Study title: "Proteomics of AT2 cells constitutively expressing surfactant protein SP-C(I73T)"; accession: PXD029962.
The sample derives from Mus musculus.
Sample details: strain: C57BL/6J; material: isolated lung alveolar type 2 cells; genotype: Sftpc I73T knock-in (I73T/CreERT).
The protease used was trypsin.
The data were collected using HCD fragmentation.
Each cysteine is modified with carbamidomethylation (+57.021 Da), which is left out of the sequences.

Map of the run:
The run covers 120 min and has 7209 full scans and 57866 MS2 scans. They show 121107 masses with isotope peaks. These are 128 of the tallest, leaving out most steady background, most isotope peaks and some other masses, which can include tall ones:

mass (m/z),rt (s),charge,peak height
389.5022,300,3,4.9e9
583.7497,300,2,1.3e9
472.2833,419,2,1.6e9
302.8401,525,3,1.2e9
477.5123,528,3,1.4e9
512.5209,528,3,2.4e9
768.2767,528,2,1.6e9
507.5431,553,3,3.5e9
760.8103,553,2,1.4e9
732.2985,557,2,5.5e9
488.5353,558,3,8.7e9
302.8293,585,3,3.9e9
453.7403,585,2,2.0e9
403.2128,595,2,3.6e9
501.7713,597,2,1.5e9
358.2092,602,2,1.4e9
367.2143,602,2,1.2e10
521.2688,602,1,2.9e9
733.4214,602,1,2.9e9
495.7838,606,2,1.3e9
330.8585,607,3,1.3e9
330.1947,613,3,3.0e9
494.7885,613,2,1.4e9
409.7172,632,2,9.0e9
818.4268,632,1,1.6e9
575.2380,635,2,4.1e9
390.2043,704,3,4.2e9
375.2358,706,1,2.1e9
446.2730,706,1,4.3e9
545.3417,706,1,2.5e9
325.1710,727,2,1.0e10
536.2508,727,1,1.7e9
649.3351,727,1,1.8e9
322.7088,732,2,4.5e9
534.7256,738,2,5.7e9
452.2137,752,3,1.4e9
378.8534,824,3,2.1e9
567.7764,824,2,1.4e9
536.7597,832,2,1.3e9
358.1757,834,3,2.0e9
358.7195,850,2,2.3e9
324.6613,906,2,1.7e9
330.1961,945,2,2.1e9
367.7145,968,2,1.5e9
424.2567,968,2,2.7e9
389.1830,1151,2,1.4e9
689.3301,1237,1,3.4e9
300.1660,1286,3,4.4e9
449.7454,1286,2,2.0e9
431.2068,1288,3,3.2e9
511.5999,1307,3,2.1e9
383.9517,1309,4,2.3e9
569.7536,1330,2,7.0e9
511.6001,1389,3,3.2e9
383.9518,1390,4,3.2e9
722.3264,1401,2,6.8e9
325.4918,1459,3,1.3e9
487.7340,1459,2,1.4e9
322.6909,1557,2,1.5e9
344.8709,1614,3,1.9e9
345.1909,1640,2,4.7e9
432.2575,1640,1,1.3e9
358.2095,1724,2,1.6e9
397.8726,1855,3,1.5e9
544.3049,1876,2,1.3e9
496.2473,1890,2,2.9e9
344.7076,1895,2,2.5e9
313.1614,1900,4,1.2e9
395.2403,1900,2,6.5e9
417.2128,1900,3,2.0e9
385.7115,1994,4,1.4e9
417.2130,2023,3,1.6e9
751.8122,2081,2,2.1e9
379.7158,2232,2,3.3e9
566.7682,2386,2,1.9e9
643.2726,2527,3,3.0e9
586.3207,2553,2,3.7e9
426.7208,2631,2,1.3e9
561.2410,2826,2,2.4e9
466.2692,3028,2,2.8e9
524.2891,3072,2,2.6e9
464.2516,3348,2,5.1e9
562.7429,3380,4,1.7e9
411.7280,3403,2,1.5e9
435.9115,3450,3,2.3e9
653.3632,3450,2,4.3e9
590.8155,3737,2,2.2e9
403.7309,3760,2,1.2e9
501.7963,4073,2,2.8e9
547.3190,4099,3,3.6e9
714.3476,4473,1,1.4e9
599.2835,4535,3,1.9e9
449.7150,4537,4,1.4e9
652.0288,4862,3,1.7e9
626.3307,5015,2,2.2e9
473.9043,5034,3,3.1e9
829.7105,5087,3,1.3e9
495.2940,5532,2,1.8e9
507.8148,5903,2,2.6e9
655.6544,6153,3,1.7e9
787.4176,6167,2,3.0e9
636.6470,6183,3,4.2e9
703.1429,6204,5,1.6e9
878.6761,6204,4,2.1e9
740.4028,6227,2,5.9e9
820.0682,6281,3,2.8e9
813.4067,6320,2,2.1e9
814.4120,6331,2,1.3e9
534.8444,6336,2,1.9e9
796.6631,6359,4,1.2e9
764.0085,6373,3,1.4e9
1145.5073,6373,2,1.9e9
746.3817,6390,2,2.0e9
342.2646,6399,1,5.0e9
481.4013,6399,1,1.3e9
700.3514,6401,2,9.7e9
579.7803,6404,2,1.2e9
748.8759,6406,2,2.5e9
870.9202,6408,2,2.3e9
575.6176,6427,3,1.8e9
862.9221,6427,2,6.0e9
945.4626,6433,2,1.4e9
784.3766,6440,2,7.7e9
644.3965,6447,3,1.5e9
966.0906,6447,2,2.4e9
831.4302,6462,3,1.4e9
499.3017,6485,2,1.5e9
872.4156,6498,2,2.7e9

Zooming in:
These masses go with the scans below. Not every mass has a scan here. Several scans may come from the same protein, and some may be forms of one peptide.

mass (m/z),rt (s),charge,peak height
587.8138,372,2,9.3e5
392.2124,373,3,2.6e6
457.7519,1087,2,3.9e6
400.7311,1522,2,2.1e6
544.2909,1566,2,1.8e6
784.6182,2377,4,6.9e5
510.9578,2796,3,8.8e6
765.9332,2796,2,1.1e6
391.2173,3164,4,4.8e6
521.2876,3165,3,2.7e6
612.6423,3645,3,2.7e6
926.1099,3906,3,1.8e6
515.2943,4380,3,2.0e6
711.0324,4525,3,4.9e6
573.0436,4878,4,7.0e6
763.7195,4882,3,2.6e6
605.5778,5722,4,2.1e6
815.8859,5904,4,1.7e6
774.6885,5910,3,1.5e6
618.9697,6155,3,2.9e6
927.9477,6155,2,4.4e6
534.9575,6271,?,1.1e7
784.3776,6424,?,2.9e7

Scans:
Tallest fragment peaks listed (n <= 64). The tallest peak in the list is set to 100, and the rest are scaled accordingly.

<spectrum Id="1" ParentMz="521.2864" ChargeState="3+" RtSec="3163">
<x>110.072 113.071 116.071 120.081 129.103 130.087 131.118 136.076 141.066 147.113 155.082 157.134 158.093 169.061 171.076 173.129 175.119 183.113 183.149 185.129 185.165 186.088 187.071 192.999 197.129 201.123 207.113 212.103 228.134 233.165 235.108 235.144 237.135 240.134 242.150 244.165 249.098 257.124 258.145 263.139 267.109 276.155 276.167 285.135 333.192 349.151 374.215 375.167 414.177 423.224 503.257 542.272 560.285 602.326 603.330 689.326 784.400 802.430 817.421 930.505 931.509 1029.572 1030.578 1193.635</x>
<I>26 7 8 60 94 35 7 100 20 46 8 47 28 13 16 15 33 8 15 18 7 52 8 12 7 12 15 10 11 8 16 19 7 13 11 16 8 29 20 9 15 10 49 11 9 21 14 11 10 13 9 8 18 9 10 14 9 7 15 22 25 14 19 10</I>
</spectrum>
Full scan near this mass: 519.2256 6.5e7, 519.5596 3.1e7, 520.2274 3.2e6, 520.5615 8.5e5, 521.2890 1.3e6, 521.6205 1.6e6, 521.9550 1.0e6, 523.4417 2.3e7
ID: IANAYVIKEHFEK, very high
Protein: Regulator of microtubule dynamics protein 1 (Rmdn1, Q9DCV4)
Fragment assignments:
immonium H: 110.072
immonium F: 120.081
y1-H2O: 129.103
y1-NH3: 130.087
immonium Y: 136.076
y1: 147.113
a2: 157.134
b2: 185.129
int ANA: 257.124
y2-H2O: 258.145
y2: 276.155
int NAY: 349.151
int EHF: 414.177
y3: 423.224
y4-H2O: 542.272
y4: 560.285
y5: 689.326
y6: 817.421
y7: 930.505
y7 isotope: 931.509
y8: 1029.572

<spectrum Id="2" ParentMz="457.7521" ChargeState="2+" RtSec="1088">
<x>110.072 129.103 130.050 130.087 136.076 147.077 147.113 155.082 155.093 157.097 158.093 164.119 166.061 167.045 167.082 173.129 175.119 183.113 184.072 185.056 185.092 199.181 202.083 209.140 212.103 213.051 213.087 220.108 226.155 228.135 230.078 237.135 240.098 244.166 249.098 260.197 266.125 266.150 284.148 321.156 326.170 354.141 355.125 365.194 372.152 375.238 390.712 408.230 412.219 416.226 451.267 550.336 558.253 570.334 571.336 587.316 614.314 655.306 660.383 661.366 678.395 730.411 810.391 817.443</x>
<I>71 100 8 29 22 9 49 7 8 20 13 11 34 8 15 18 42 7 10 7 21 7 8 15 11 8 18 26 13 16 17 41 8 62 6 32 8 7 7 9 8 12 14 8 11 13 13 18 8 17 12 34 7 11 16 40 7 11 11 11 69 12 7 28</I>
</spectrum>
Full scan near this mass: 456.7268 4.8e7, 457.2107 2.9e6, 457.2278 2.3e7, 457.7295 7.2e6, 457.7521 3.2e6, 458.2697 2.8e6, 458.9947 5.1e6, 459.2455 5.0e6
ID: GAVNESPLK, low
Protein: Uncharacterized protein (D130050E23Rik, Q3V316), if the peptide is right
Fragment assignments:
y1-H2O: 129.103
y1-NH3: 130.087
y1: 147.113
b3: 228.135
y2: 260.197
b6: 558.253
b7: 655.306

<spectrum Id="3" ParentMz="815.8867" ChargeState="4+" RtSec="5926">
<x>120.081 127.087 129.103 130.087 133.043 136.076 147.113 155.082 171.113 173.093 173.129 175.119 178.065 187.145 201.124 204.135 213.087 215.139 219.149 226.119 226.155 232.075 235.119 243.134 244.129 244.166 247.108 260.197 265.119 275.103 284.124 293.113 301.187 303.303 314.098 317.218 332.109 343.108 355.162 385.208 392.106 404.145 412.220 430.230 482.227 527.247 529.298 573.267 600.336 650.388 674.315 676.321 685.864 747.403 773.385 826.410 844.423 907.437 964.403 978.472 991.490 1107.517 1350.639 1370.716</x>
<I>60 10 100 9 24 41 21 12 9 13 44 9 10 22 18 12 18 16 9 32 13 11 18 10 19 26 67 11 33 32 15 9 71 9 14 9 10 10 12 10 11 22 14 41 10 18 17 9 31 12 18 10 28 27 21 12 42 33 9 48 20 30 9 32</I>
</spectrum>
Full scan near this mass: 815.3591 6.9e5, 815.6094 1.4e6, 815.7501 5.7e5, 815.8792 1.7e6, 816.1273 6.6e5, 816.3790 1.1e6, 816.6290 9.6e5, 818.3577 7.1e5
ID: ASNSPEQSSCLEGLDSEVPGPTEDLKTDLGK, low
Protein: Leucine-rich repeat flightless-interacting protein 1 (Lrrfip1, Q3UZ39), if the peptide is right
Fragment assignments:
y1-H2O: 129.103
y1-NH3: 130.087
immonium C(cam): 133.043
y1: 147.113
y2: 204.135
y3: 317.218
y13++: 685.864
y13: 1370.716

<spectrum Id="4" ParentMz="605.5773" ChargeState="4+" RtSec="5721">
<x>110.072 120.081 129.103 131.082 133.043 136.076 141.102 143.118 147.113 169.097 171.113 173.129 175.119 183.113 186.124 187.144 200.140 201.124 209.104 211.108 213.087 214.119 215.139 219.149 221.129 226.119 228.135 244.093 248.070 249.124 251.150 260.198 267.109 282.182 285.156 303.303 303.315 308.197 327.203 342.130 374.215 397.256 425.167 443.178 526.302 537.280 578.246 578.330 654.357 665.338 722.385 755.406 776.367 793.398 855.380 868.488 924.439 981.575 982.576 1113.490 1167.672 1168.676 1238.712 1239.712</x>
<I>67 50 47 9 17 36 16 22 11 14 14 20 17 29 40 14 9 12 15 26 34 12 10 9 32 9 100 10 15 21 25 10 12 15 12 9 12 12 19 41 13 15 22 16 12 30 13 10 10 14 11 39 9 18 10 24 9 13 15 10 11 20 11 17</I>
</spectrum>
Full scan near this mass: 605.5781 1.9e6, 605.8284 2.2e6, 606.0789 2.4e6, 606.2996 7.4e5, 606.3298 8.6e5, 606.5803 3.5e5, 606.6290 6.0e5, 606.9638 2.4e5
ID: INVASCSLGAAHASVILTQEHLK, very high
Protein: Isobutyryl-CoA dehydrogenase, mitochondrial (Acad8, Q9D7B6)
Fragment assignments:
immonium H: 110.072
y1-H2O: 129.103
immonium C(cam): 133.043
y1: 147.113
a2: 200.140
b2-NH3: 211.108
b2: 228.135
y2: 260.198
int NVA: 285.156
b3: 327.203
y3: 397.256
y4: 526.302
y5: 654.357
y6: 755.406
y7: 868.488
y8: 981.575
y8 isotope: 982.576
y10: 1167.672
y11: 1238.712
y11 isotope: 1239.712

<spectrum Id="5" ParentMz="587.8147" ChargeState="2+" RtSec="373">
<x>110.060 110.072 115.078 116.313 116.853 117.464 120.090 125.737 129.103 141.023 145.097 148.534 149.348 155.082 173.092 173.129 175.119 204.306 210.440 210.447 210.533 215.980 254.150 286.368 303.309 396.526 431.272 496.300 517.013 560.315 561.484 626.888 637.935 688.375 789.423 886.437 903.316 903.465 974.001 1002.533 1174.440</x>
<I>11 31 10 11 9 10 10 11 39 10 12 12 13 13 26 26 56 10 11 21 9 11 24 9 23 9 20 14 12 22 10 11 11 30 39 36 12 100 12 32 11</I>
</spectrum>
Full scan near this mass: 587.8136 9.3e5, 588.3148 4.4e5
ID: ATVNTQEQKR, very high
Protein: Dual specificity mitogen-activated protein kinase kinase 3 (Map2k3, O09110)
Fragment assignments:
a2: 145.097
b2-H2O: 155.082
b2: 173.092
y1: 175.119
b3-H2O: 254.150
y3: 431.272
y4: 560.315
y5: 688.375
y6: 789.423
y7-NH3: 886.437
y7: 903.465
y8: 1002.533

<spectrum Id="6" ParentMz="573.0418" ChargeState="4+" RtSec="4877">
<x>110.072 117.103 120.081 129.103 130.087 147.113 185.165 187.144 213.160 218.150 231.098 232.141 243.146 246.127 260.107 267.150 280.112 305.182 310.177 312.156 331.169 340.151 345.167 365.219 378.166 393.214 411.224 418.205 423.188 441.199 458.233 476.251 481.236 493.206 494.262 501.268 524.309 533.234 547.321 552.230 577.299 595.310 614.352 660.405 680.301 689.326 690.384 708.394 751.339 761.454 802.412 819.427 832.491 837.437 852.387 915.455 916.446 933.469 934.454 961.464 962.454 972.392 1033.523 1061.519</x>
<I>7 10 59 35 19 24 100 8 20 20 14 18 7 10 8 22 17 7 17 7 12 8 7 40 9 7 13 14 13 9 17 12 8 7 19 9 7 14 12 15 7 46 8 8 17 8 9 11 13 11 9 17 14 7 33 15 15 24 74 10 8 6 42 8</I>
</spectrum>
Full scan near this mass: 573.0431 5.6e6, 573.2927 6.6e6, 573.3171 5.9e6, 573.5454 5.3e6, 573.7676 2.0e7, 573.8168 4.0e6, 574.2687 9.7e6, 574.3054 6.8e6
ID: VCIDSEHSSDTLLATLNKTGK, high
Protein: Copper transport protein ATOX1 (Atox1, O08997)
Fragment assignments:
immonium H: 110.072
y1-H2O: 129.103
y1-NH3: 130.087
y1: 147.113
b2: 260.107
y3: 305.182
y5: 547.321
y6: 660.405
y7: 761.454
y8: 832.491

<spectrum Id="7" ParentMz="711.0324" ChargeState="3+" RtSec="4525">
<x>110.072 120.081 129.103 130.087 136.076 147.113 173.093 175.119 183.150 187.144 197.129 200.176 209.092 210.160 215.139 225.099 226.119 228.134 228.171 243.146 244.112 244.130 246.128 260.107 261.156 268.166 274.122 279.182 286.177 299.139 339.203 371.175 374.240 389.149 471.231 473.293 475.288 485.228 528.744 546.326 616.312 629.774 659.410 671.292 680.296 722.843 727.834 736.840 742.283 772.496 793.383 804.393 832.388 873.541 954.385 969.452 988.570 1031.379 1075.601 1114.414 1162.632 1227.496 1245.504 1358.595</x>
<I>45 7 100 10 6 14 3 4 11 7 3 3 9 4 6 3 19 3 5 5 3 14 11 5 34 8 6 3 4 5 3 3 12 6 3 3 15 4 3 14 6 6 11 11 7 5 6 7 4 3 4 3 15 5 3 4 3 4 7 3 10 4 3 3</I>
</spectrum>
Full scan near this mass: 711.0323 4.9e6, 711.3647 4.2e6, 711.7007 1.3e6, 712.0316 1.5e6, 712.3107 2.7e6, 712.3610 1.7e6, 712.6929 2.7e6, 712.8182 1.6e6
ID: KVCIDSEHSSDTLLATLNK, very high
Protein: Copper transport protein ATOX1 (Atox1, O08997)
Fragment assignments:
immonium H: 110.072
y1-H2O: 129.103
y1-NH3: 130.087
y1: 147.113
int AT: 173.093
int TL-CO: 187.144
int TL-H2O: 197.129
a2: 200.176
b2-H2O: 210.160
int TL: 215.139
int HS: 225.099
int LN: 228.134
b2: 228.171
y2-H2O: 243.146
y2-NH3: 244.130
int CI-CO: 246.128
int VC: 260.107
y2: 261.156
int LAT-H2O: 268.166
int CI: 274.122
int LAT: 286.177
b3-NH3: 371.175
y3: 374.240
int CID: 389.149
y4: 475.288
b8++: 485.228
b9++: 528.744
y5: 546.326
b5: 616.312
b11++: 629.774
y6: 659.410
b12-H2O++: 671.292
b12++: 680.296
b13-H2O++: 727.834
b13++: 736.840
y7: 772.496
b14++: 793.383
a7: 804.393
b7: 832.388
y8: 873.541
b8: 969.452
y9: 988.570
y10: 1075.601
y11: 1162.632

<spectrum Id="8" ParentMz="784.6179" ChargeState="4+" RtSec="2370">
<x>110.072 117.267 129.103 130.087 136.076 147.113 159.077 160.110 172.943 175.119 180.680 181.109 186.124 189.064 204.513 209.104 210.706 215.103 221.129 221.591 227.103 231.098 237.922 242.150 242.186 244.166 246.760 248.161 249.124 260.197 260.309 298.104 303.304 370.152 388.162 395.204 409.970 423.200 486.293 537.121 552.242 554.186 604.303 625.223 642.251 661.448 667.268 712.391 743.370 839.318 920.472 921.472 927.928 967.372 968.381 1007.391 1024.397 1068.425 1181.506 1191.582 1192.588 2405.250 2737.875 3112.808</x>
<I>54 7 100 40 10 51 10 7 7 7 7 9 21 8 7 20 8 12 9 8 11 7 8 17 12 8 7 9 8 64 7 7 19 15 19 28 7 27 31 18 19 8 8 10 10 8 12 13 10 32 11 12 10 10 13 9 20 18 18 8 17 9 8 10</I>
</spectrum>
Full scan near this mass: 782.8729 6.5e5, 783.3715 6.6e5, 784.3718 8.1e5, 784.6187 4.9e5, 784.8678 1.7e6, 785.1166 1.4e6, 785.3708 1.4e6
ID: VDAHEN[+0.9840]GDQGKLQEETGEEEARPEPELK, high
Protein: Chloride intracellular channel protein 6 (Clic6, Q8BHB9)
Fragment assignments:
immonium H: 110.072
y1-H2O: 129.103
y1-NH3: 130.087
y1: 147.113
b2: 215.103
y2-H2O: 242.186
y2: 260.197
a4: 395.204
b4: 423.200
y4: 486.293
b5: 552.242
b6: 667.268
y6: 712.391
b8: 839.318
b9: 967.372
b10: 1024.397

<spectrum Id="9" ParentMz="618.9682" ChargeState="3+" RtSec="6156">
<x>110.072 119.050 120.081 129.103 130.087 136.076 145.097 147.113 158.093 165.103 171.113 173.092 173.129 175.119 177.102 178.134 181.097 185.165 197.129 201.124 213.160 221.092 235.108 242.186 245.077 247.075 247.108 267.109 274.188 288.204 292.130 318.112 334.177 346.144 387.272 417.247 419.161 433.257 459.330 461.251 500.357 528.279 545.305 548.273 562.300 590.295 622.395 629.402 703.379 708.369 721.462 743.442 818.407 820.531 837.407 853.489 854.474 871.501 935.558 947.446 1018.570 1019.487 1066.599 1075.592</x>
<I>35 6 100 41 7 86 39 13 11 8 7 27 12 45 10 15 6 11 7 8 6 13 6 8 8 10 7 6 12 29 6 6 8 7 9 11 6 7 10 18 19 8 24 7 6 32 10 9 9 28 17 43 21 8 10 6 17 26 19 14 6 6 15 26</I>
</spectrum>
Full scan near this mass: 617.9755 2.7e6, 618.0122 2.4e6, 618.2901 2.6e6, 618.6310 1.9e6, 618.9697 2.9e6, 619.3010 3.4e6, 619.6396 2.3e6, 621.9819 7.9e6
ID: [-17.0265]-QLVHELDEAEYQEIR, very high
Protein: Proteasome activator complex subunit 1 (Psme1, P97371)
Fragment assignments:
immonium H: 110.072
immonium Y: 136.076
y1-NH3: 158.093
y1: 175.119
a2: 197.129
y2: 288.204
y3: 417.247
a4: 433.257
b4: 461.251
y4-NH3: 528.279
y4: 545.305
a5: 562.300
b5: 590.295
b6: 703.379
y5: 708.369
b7: 818.407
y6: 837.407
b8: 947.446
y8-H2O: 1019.487

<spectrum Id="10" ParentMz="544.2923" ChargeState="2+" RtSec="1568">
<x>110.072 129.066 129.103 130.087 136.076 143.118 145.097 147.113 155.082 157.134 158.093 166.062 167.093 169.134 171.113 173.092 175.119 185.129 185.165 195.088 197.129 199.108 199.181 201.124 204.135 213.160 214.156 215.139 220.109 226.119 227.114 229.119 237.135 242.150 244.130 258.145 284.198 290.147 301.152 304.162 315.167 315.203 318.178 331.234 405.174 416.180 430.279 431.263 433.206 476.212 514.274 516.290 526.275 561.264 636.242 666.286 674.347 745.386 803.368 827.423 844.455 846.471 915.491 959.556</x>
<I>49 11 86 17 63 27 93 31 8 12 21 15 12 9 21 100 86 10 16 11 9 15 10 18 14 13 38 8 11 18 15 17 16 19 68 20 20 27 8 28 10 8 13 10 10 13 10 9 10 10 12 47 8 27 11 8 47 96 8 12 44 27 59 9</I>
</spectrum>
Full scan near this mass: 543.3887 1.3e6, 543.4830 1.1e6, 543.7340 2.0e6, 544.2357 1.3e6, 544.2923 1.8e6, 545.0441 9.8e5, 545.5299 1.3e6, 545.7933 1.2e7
ID: TAAVALQEER, very high
Protein: Isobutyryl-CoA dehydrogenase, mitochondrial (Acad8, Q9D7B6)
Fragment assignments:
int AV-CO: 143.118
a2: 145.097
b2-H2O: 155.082
int AL-CO: 157.134
y1-NH3: 158.093
int AV: 171.113
b2: 173.092
y1: 175.119
int AL: 185.129
int LQ-CO: 214.156
b3-H2O: 226.119
int LQ: 242.150
b3: 244.130
int VAL: 284.198
y2: 304.162
y3-NH3: 416.180
y3: 433.206
y4: 561.264
y5: 674.347
y6: 745.386
y7-NH3: 827.423
y7: 844.455
y8: 915.491

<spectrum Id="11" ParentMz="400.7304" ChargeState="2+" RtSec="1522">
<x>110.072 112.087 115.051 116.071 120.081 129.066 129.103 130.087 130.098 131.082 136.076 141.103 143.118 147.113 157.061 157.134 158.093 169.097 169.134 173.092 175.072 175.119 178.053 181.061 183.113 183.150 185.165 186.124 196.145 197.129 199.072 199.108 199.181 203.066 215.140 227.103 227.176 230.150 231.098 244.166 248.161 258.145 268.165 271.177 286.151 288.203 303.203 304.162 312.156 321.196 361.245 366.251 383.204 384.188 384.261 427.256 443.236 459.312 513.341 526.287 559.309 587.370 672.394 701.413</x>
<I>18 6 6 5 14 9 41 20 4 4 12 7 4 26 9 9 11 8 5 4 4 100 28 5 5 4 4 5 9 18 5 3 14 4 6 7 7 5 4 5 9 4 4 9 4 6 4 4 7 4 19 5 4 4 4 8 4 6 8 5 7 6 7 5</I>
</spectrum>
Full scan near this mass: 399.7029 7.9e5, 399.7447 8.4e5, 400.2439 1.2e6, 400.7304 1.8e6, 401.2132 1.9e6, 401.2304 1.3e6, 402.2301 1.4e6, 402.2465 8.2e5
ID: QIDSPLK, low; QLPVESK, very low
More than one peptide fits the precursor and some of the fragments.
Protein: Baculoviral IAP repeat-containing protein 1e (Naip5, Q9R016) (or a close relative), if the peptide is right
Fragment assignments for the leading candidate:
y1-H2O: 129.103
y1-NH3: 130.087
y1: 147.113
y4-NH3: 427.256
y5: 559.309
y6: 672.394

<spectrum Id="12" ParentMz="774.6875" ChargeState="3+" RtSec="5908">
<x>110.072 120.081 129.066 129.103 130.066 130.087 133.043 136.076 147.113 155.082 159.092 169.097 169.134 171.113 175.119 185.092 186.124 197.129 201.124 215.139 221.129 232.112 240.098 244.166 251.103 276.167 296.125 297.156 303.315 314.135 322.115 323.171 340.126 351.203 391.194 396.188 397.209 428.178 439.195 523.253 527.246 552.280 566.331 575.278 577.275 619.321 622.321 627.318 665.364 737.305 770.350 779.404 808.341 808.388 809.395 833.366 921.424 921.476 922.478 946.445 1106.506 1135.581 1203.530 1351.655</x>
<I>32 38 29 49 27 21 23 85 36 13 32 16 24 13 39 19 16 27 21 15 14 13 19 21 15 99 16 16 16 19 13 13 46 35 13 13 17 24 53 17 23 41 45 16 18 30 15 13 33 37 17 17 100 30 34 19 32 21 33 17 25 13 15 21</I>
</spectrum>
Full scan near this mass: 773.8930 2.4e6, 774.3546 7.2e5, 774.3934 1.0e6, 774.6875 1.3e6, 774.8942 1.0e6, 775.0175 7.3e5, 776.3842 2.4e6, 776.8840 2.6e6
ID: DSHVLLGGCYNGQIACWDTR, very high
Protein: Dynein axonemal intermediate chain 2 (Dnai2, A2AC93)
Fragment assignments:
immonium H: 110.072
immonium C(cam): 133.043
immonium Y: 136.076
immonium W: 159.092
int LG: 171.113
y1: 175.119
y2: 276.167
b3-H2O: 322.115
b3: 340.126
y3: 391.194
b4: 439.195
b5: 552.280
y4: 577.275
b6: 665.364
y5: 737.305
b8: 779.404
y6: 808.341
y7: 921.424
y9: 1106.506
y10-NH3: 1203.530
Likely interfering peptide: VPSENVLGEVGDGFK/2 at m/z 773.89, with y1 147.113, b2 197.129, y3 351.203, y5 523.253, b5 527.246, y6 622.321, y8 808.388, y9 921.476

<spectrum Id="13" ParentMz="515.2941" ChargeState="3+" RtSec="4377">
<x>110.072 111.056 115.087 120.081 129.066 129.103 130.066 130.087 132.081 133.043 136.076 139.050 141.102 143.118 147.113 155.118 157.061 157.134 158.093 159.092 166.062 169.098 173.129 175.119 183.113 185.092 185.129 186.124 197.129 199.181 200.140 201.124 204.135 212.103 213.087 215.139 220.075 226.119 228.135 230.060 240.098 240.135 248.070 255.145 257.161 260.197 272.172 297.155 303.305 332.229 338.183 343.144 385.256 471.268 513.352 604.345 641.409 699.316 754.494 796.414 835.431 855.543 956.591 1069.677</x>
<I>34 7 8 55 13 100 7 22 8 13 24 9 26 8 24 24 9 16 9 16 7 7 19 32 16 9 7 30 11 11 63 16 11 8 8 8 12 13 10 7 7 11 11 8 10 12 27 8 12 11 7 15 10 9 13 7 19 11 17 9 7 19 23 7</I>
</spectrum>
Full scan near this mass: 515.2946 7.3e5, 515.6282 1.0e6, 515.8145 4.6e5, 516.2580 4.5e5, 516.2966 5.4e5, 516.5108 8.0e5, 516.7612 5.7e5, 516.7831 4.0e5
ID: NICSLTTIQKIPR, very high
Protein: WD repeat domain phosphoinositide-interacting protein 2 (Wipi2, Q80W47)
Fragment assignments:
immonium C(cam): 133.043
y1-NH3: 158.093
y1: 175.119
a2: 200.140
b2: 228.135
y2-NH3: 255.145
y2: 272.172
y3: 385.256
y4: 513.352
y5: 641.409
y6: 754.494
y7: 855.543
y8: 956.591
y9: 1069.677

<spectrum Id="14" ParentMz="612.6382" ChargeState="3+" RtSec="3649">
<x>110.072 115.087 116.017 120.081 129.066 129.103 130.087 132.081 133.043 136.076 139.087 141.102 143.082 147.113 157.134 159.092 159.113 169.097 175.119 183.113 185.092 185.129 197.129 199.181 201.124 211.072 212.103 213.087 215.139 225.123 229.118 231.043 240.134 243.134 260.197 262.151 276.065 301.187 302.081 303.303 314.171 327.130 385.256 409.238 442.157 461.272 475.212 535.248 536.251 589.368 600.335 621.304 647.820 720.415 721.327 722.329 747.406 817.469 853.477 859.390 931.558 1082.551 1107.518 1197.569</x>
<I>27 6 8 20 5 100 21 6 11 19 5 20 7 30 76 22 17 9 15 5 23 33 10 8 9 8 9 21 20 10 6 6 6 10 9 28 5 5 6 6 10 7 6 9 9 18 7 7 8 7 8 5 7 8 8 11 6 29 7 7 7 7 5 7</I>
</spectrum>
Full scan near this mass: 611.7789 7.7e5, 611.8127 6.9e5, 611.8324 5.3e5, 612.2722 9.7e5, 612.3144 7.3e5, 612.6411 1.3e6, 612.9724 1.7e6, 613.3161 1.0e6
ID: ALELDPDNDTYKSNLK, very high
Protein: Small glutamine-rich tetratricopeptide repeat-containing protein alpha (Sgta, Q8BJU0)
Fragment assignments:
y1-H2O: 129.103
y1-NH3: 130.087
immonium Y: 136.076
y1: 147.113
a2: 157.134
b2: 185.129
y2: 260.197
b3: 314.171
int PDN: 327.130
int DPDN: 442.157
y4: 461.272
y5: 589.368
y11++: 647.820
y7: 853.477
y9: 1082.551
y10: 1197.569

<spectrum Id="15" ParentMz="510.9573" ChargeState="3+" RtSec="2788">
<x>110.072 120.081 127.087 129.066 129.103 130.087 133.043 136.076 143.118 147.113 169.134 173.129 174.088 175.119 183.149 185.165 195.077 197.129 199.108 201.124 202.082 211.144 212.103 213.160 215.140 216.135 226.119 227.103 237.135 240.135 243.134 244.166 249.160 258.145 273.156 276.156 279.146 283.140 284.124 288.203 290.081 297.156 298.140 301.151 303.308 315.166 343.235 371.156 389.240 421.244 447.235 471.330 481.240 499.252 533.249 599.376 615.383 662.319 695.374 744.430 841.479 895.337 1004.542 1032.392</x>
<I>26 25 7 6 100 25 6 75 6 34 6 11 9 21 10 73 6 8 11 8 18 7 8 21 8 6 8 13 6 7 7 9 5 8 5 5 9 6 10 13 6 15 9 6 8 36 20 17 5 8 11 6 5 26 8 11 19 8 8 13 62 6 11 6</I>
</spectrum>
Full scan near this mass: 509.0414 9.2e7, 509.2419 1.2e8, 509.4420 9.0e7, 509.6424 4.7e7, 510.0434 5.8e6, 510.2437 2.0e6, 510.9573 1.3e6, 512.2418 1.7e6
ID: LVNSLYPEGSKPVK, very high
Protein: Transgelin (Tagln, P37804)
Fragment assignments:
y1-H2O: 129.103
y1-NH3: 130.087
immonium Y: 136.076
y1: 147.113
a2: 185.165
b2: 213.160
int GSK: 273.156
int VNS-H2O: 283.140
int PEG: 284.124
int NSL-H2O: 297.156
int VNS: 301.151
int NSL: 315.166
y3: 343.235
int PEGS: 371.156
y8++: 421.244
y4: 471.330
int PEGSK: 499.252
y6: 615.383
y7: 744.430
y8: 841.479
y9: 1004.542

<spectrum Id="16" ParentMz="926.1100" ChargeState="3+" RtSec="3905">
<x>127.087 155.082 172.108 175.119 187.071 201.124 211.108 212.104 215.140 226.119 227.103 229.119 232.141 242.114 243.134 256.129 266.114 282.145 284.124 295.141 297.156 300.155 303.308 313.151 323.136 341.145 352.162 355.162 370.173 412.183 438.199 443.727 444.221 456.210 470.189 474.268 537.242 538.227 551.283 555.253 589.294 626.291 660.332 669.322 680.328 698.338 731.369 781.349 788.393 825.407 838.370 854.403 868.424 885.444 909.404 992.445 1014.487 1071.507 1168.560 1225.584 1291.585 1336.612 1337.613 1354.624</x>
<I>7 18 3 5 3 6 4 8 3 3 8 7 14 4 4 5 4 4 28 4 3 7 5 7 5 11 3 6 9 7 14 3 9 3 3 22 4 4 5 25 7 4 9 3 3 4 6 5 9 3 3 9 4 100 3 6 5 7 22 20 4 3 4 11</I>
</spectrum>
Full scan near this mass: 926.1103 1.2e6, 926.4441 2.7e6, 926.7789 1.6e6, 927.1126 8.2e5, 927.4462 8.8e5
ID: EVAPGSQGQPEGATIEGPGEPGAADLEGR, very high
Protein: Chloride intracellular channel protein 6 (Clic6, Q8BHB9)
Fragment assignments:
int PG-CO: 127.087
int PG: 155.082
y1: 175.119
int EG: 187.071
a2: 201.124
b2-H2O: 211.108
int GPG: 212.104
int TI: 215.140
int QP: 226.119
int PE: 227.103
b2: 229.119
y2: 232.141
int PGS: 242.114
int IE: 243.134
int PEG-H2O: 266.114
b3-H2O: 282.145
int PEG: 284.124
int PGAA: 297.156
b3: 300.155
int APGS: 313.151
int EGPG: 341.145
int QPE: 355.162
int PGSQ: 370.173
int GQPE: 412.183
int PGEPG: 438.199
int PEGAT: 456.210
y4: 474.268
int PGSQGQ: 555.253
y5: 589.294
y6: 660.332
b7: 669.322
y7: 731.369
y8: 788.393
b9: 854.403
y9-NH3: 868.424
y9: 885.444
y10: 1014.487
y11: 1071.507
y12: 1168.560
y13: 1225.584
b14-H2O: 1291.585
y14-H2O: 1336.612
y14-H2O isotope: 1337.613
y14: 1354.624

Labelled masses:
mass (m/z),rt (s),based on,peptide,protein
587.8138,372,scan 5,ATVNTQEQKR,Map2k3
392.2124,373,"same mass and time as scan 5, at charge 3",ATVNTQEQKR,Map2k3
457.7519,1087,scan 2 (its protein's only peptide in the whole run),GAVNESPLK (only a guess),"Uncharacterized protein (Q3V316), if the peptide is right (rests on one peptide)"
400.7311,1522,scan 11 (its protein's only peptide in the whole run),QIDSPLK (uncertain),"Naip5 (or a close relative), if the peptide is right (rests on one peptide)"
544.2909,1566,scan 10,TAAVALQEER,Acad8
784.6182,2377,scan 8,VDAHEN[+0.9840]GDQGKLQEETGEEEARPEPELK,Clic6
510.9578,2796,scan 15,LVNSLYPEGSKPVK,Tagln
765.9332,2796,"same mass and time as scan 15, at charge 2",LVNSLYPEGSKPVK,Tagln
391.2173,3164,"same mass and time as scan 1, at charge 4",IANAYVIKEHFEK,Rmdn1
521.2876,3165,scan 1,IANAYVIKEHFEK,Rmdn1
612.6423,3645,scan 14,ALELDPDNDTYKSNLK,Sgta
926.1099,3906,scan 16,EVAPGSQGQPEGATIEGPGEPGAADLEGR,Clic6
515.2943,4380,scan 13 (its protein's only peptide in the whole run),NICSLTTIQKIPR,Wipi2 (rests on one peptide)
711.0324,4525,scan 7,KVCIDSEHSSDTLLATLNK,Atox1
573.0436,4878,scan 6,VCIDSEHSSDTLLATLNKTGK,Atox1
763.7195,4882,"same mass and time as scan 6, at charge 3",VCIDSEHSSDTLLATLNKTGK,Atox1
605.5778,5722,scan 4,INVASCSLGAAHASVILTQEHLK,Acad8
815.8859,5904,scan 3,ASNSPEQSSCLEGLDSEVPGPTEDLKTDLGK (uncertain),"Lrrfip1, if the peptide is right"
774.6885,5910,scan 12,DSHVLLGGCYNGQIACWDTR,Dnai2
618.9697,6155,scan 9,[-17.0265]-QLVHELDEAEYQEIR,Psme1
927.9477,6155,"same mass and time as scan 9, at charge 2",[-17.0265]-QLVHELDEAEYQEIR,Psme1
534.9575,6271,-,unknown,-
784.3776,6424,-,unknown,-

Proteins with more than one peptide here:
- Scans 4 and 10: 2 peptides of Isobutyryl-CoA dehydrogenase, mitochondrial (Acad8, Q9D7B6). These scans cover residues 276-298 and 333-342 of its 413 residues.
- Scans 6 and 7: 2 peptides of Copper transport protein ATOX1 (Atox1, O08997). These scans cover residues 39-60 of its 68 residues.
- Scans 8 and 16: 2 peptides of Chloride intracellular channel protein 6 (Clic6, Q8BHB9). These scans cover residues 9-37 and 262-289 of its 596 residues.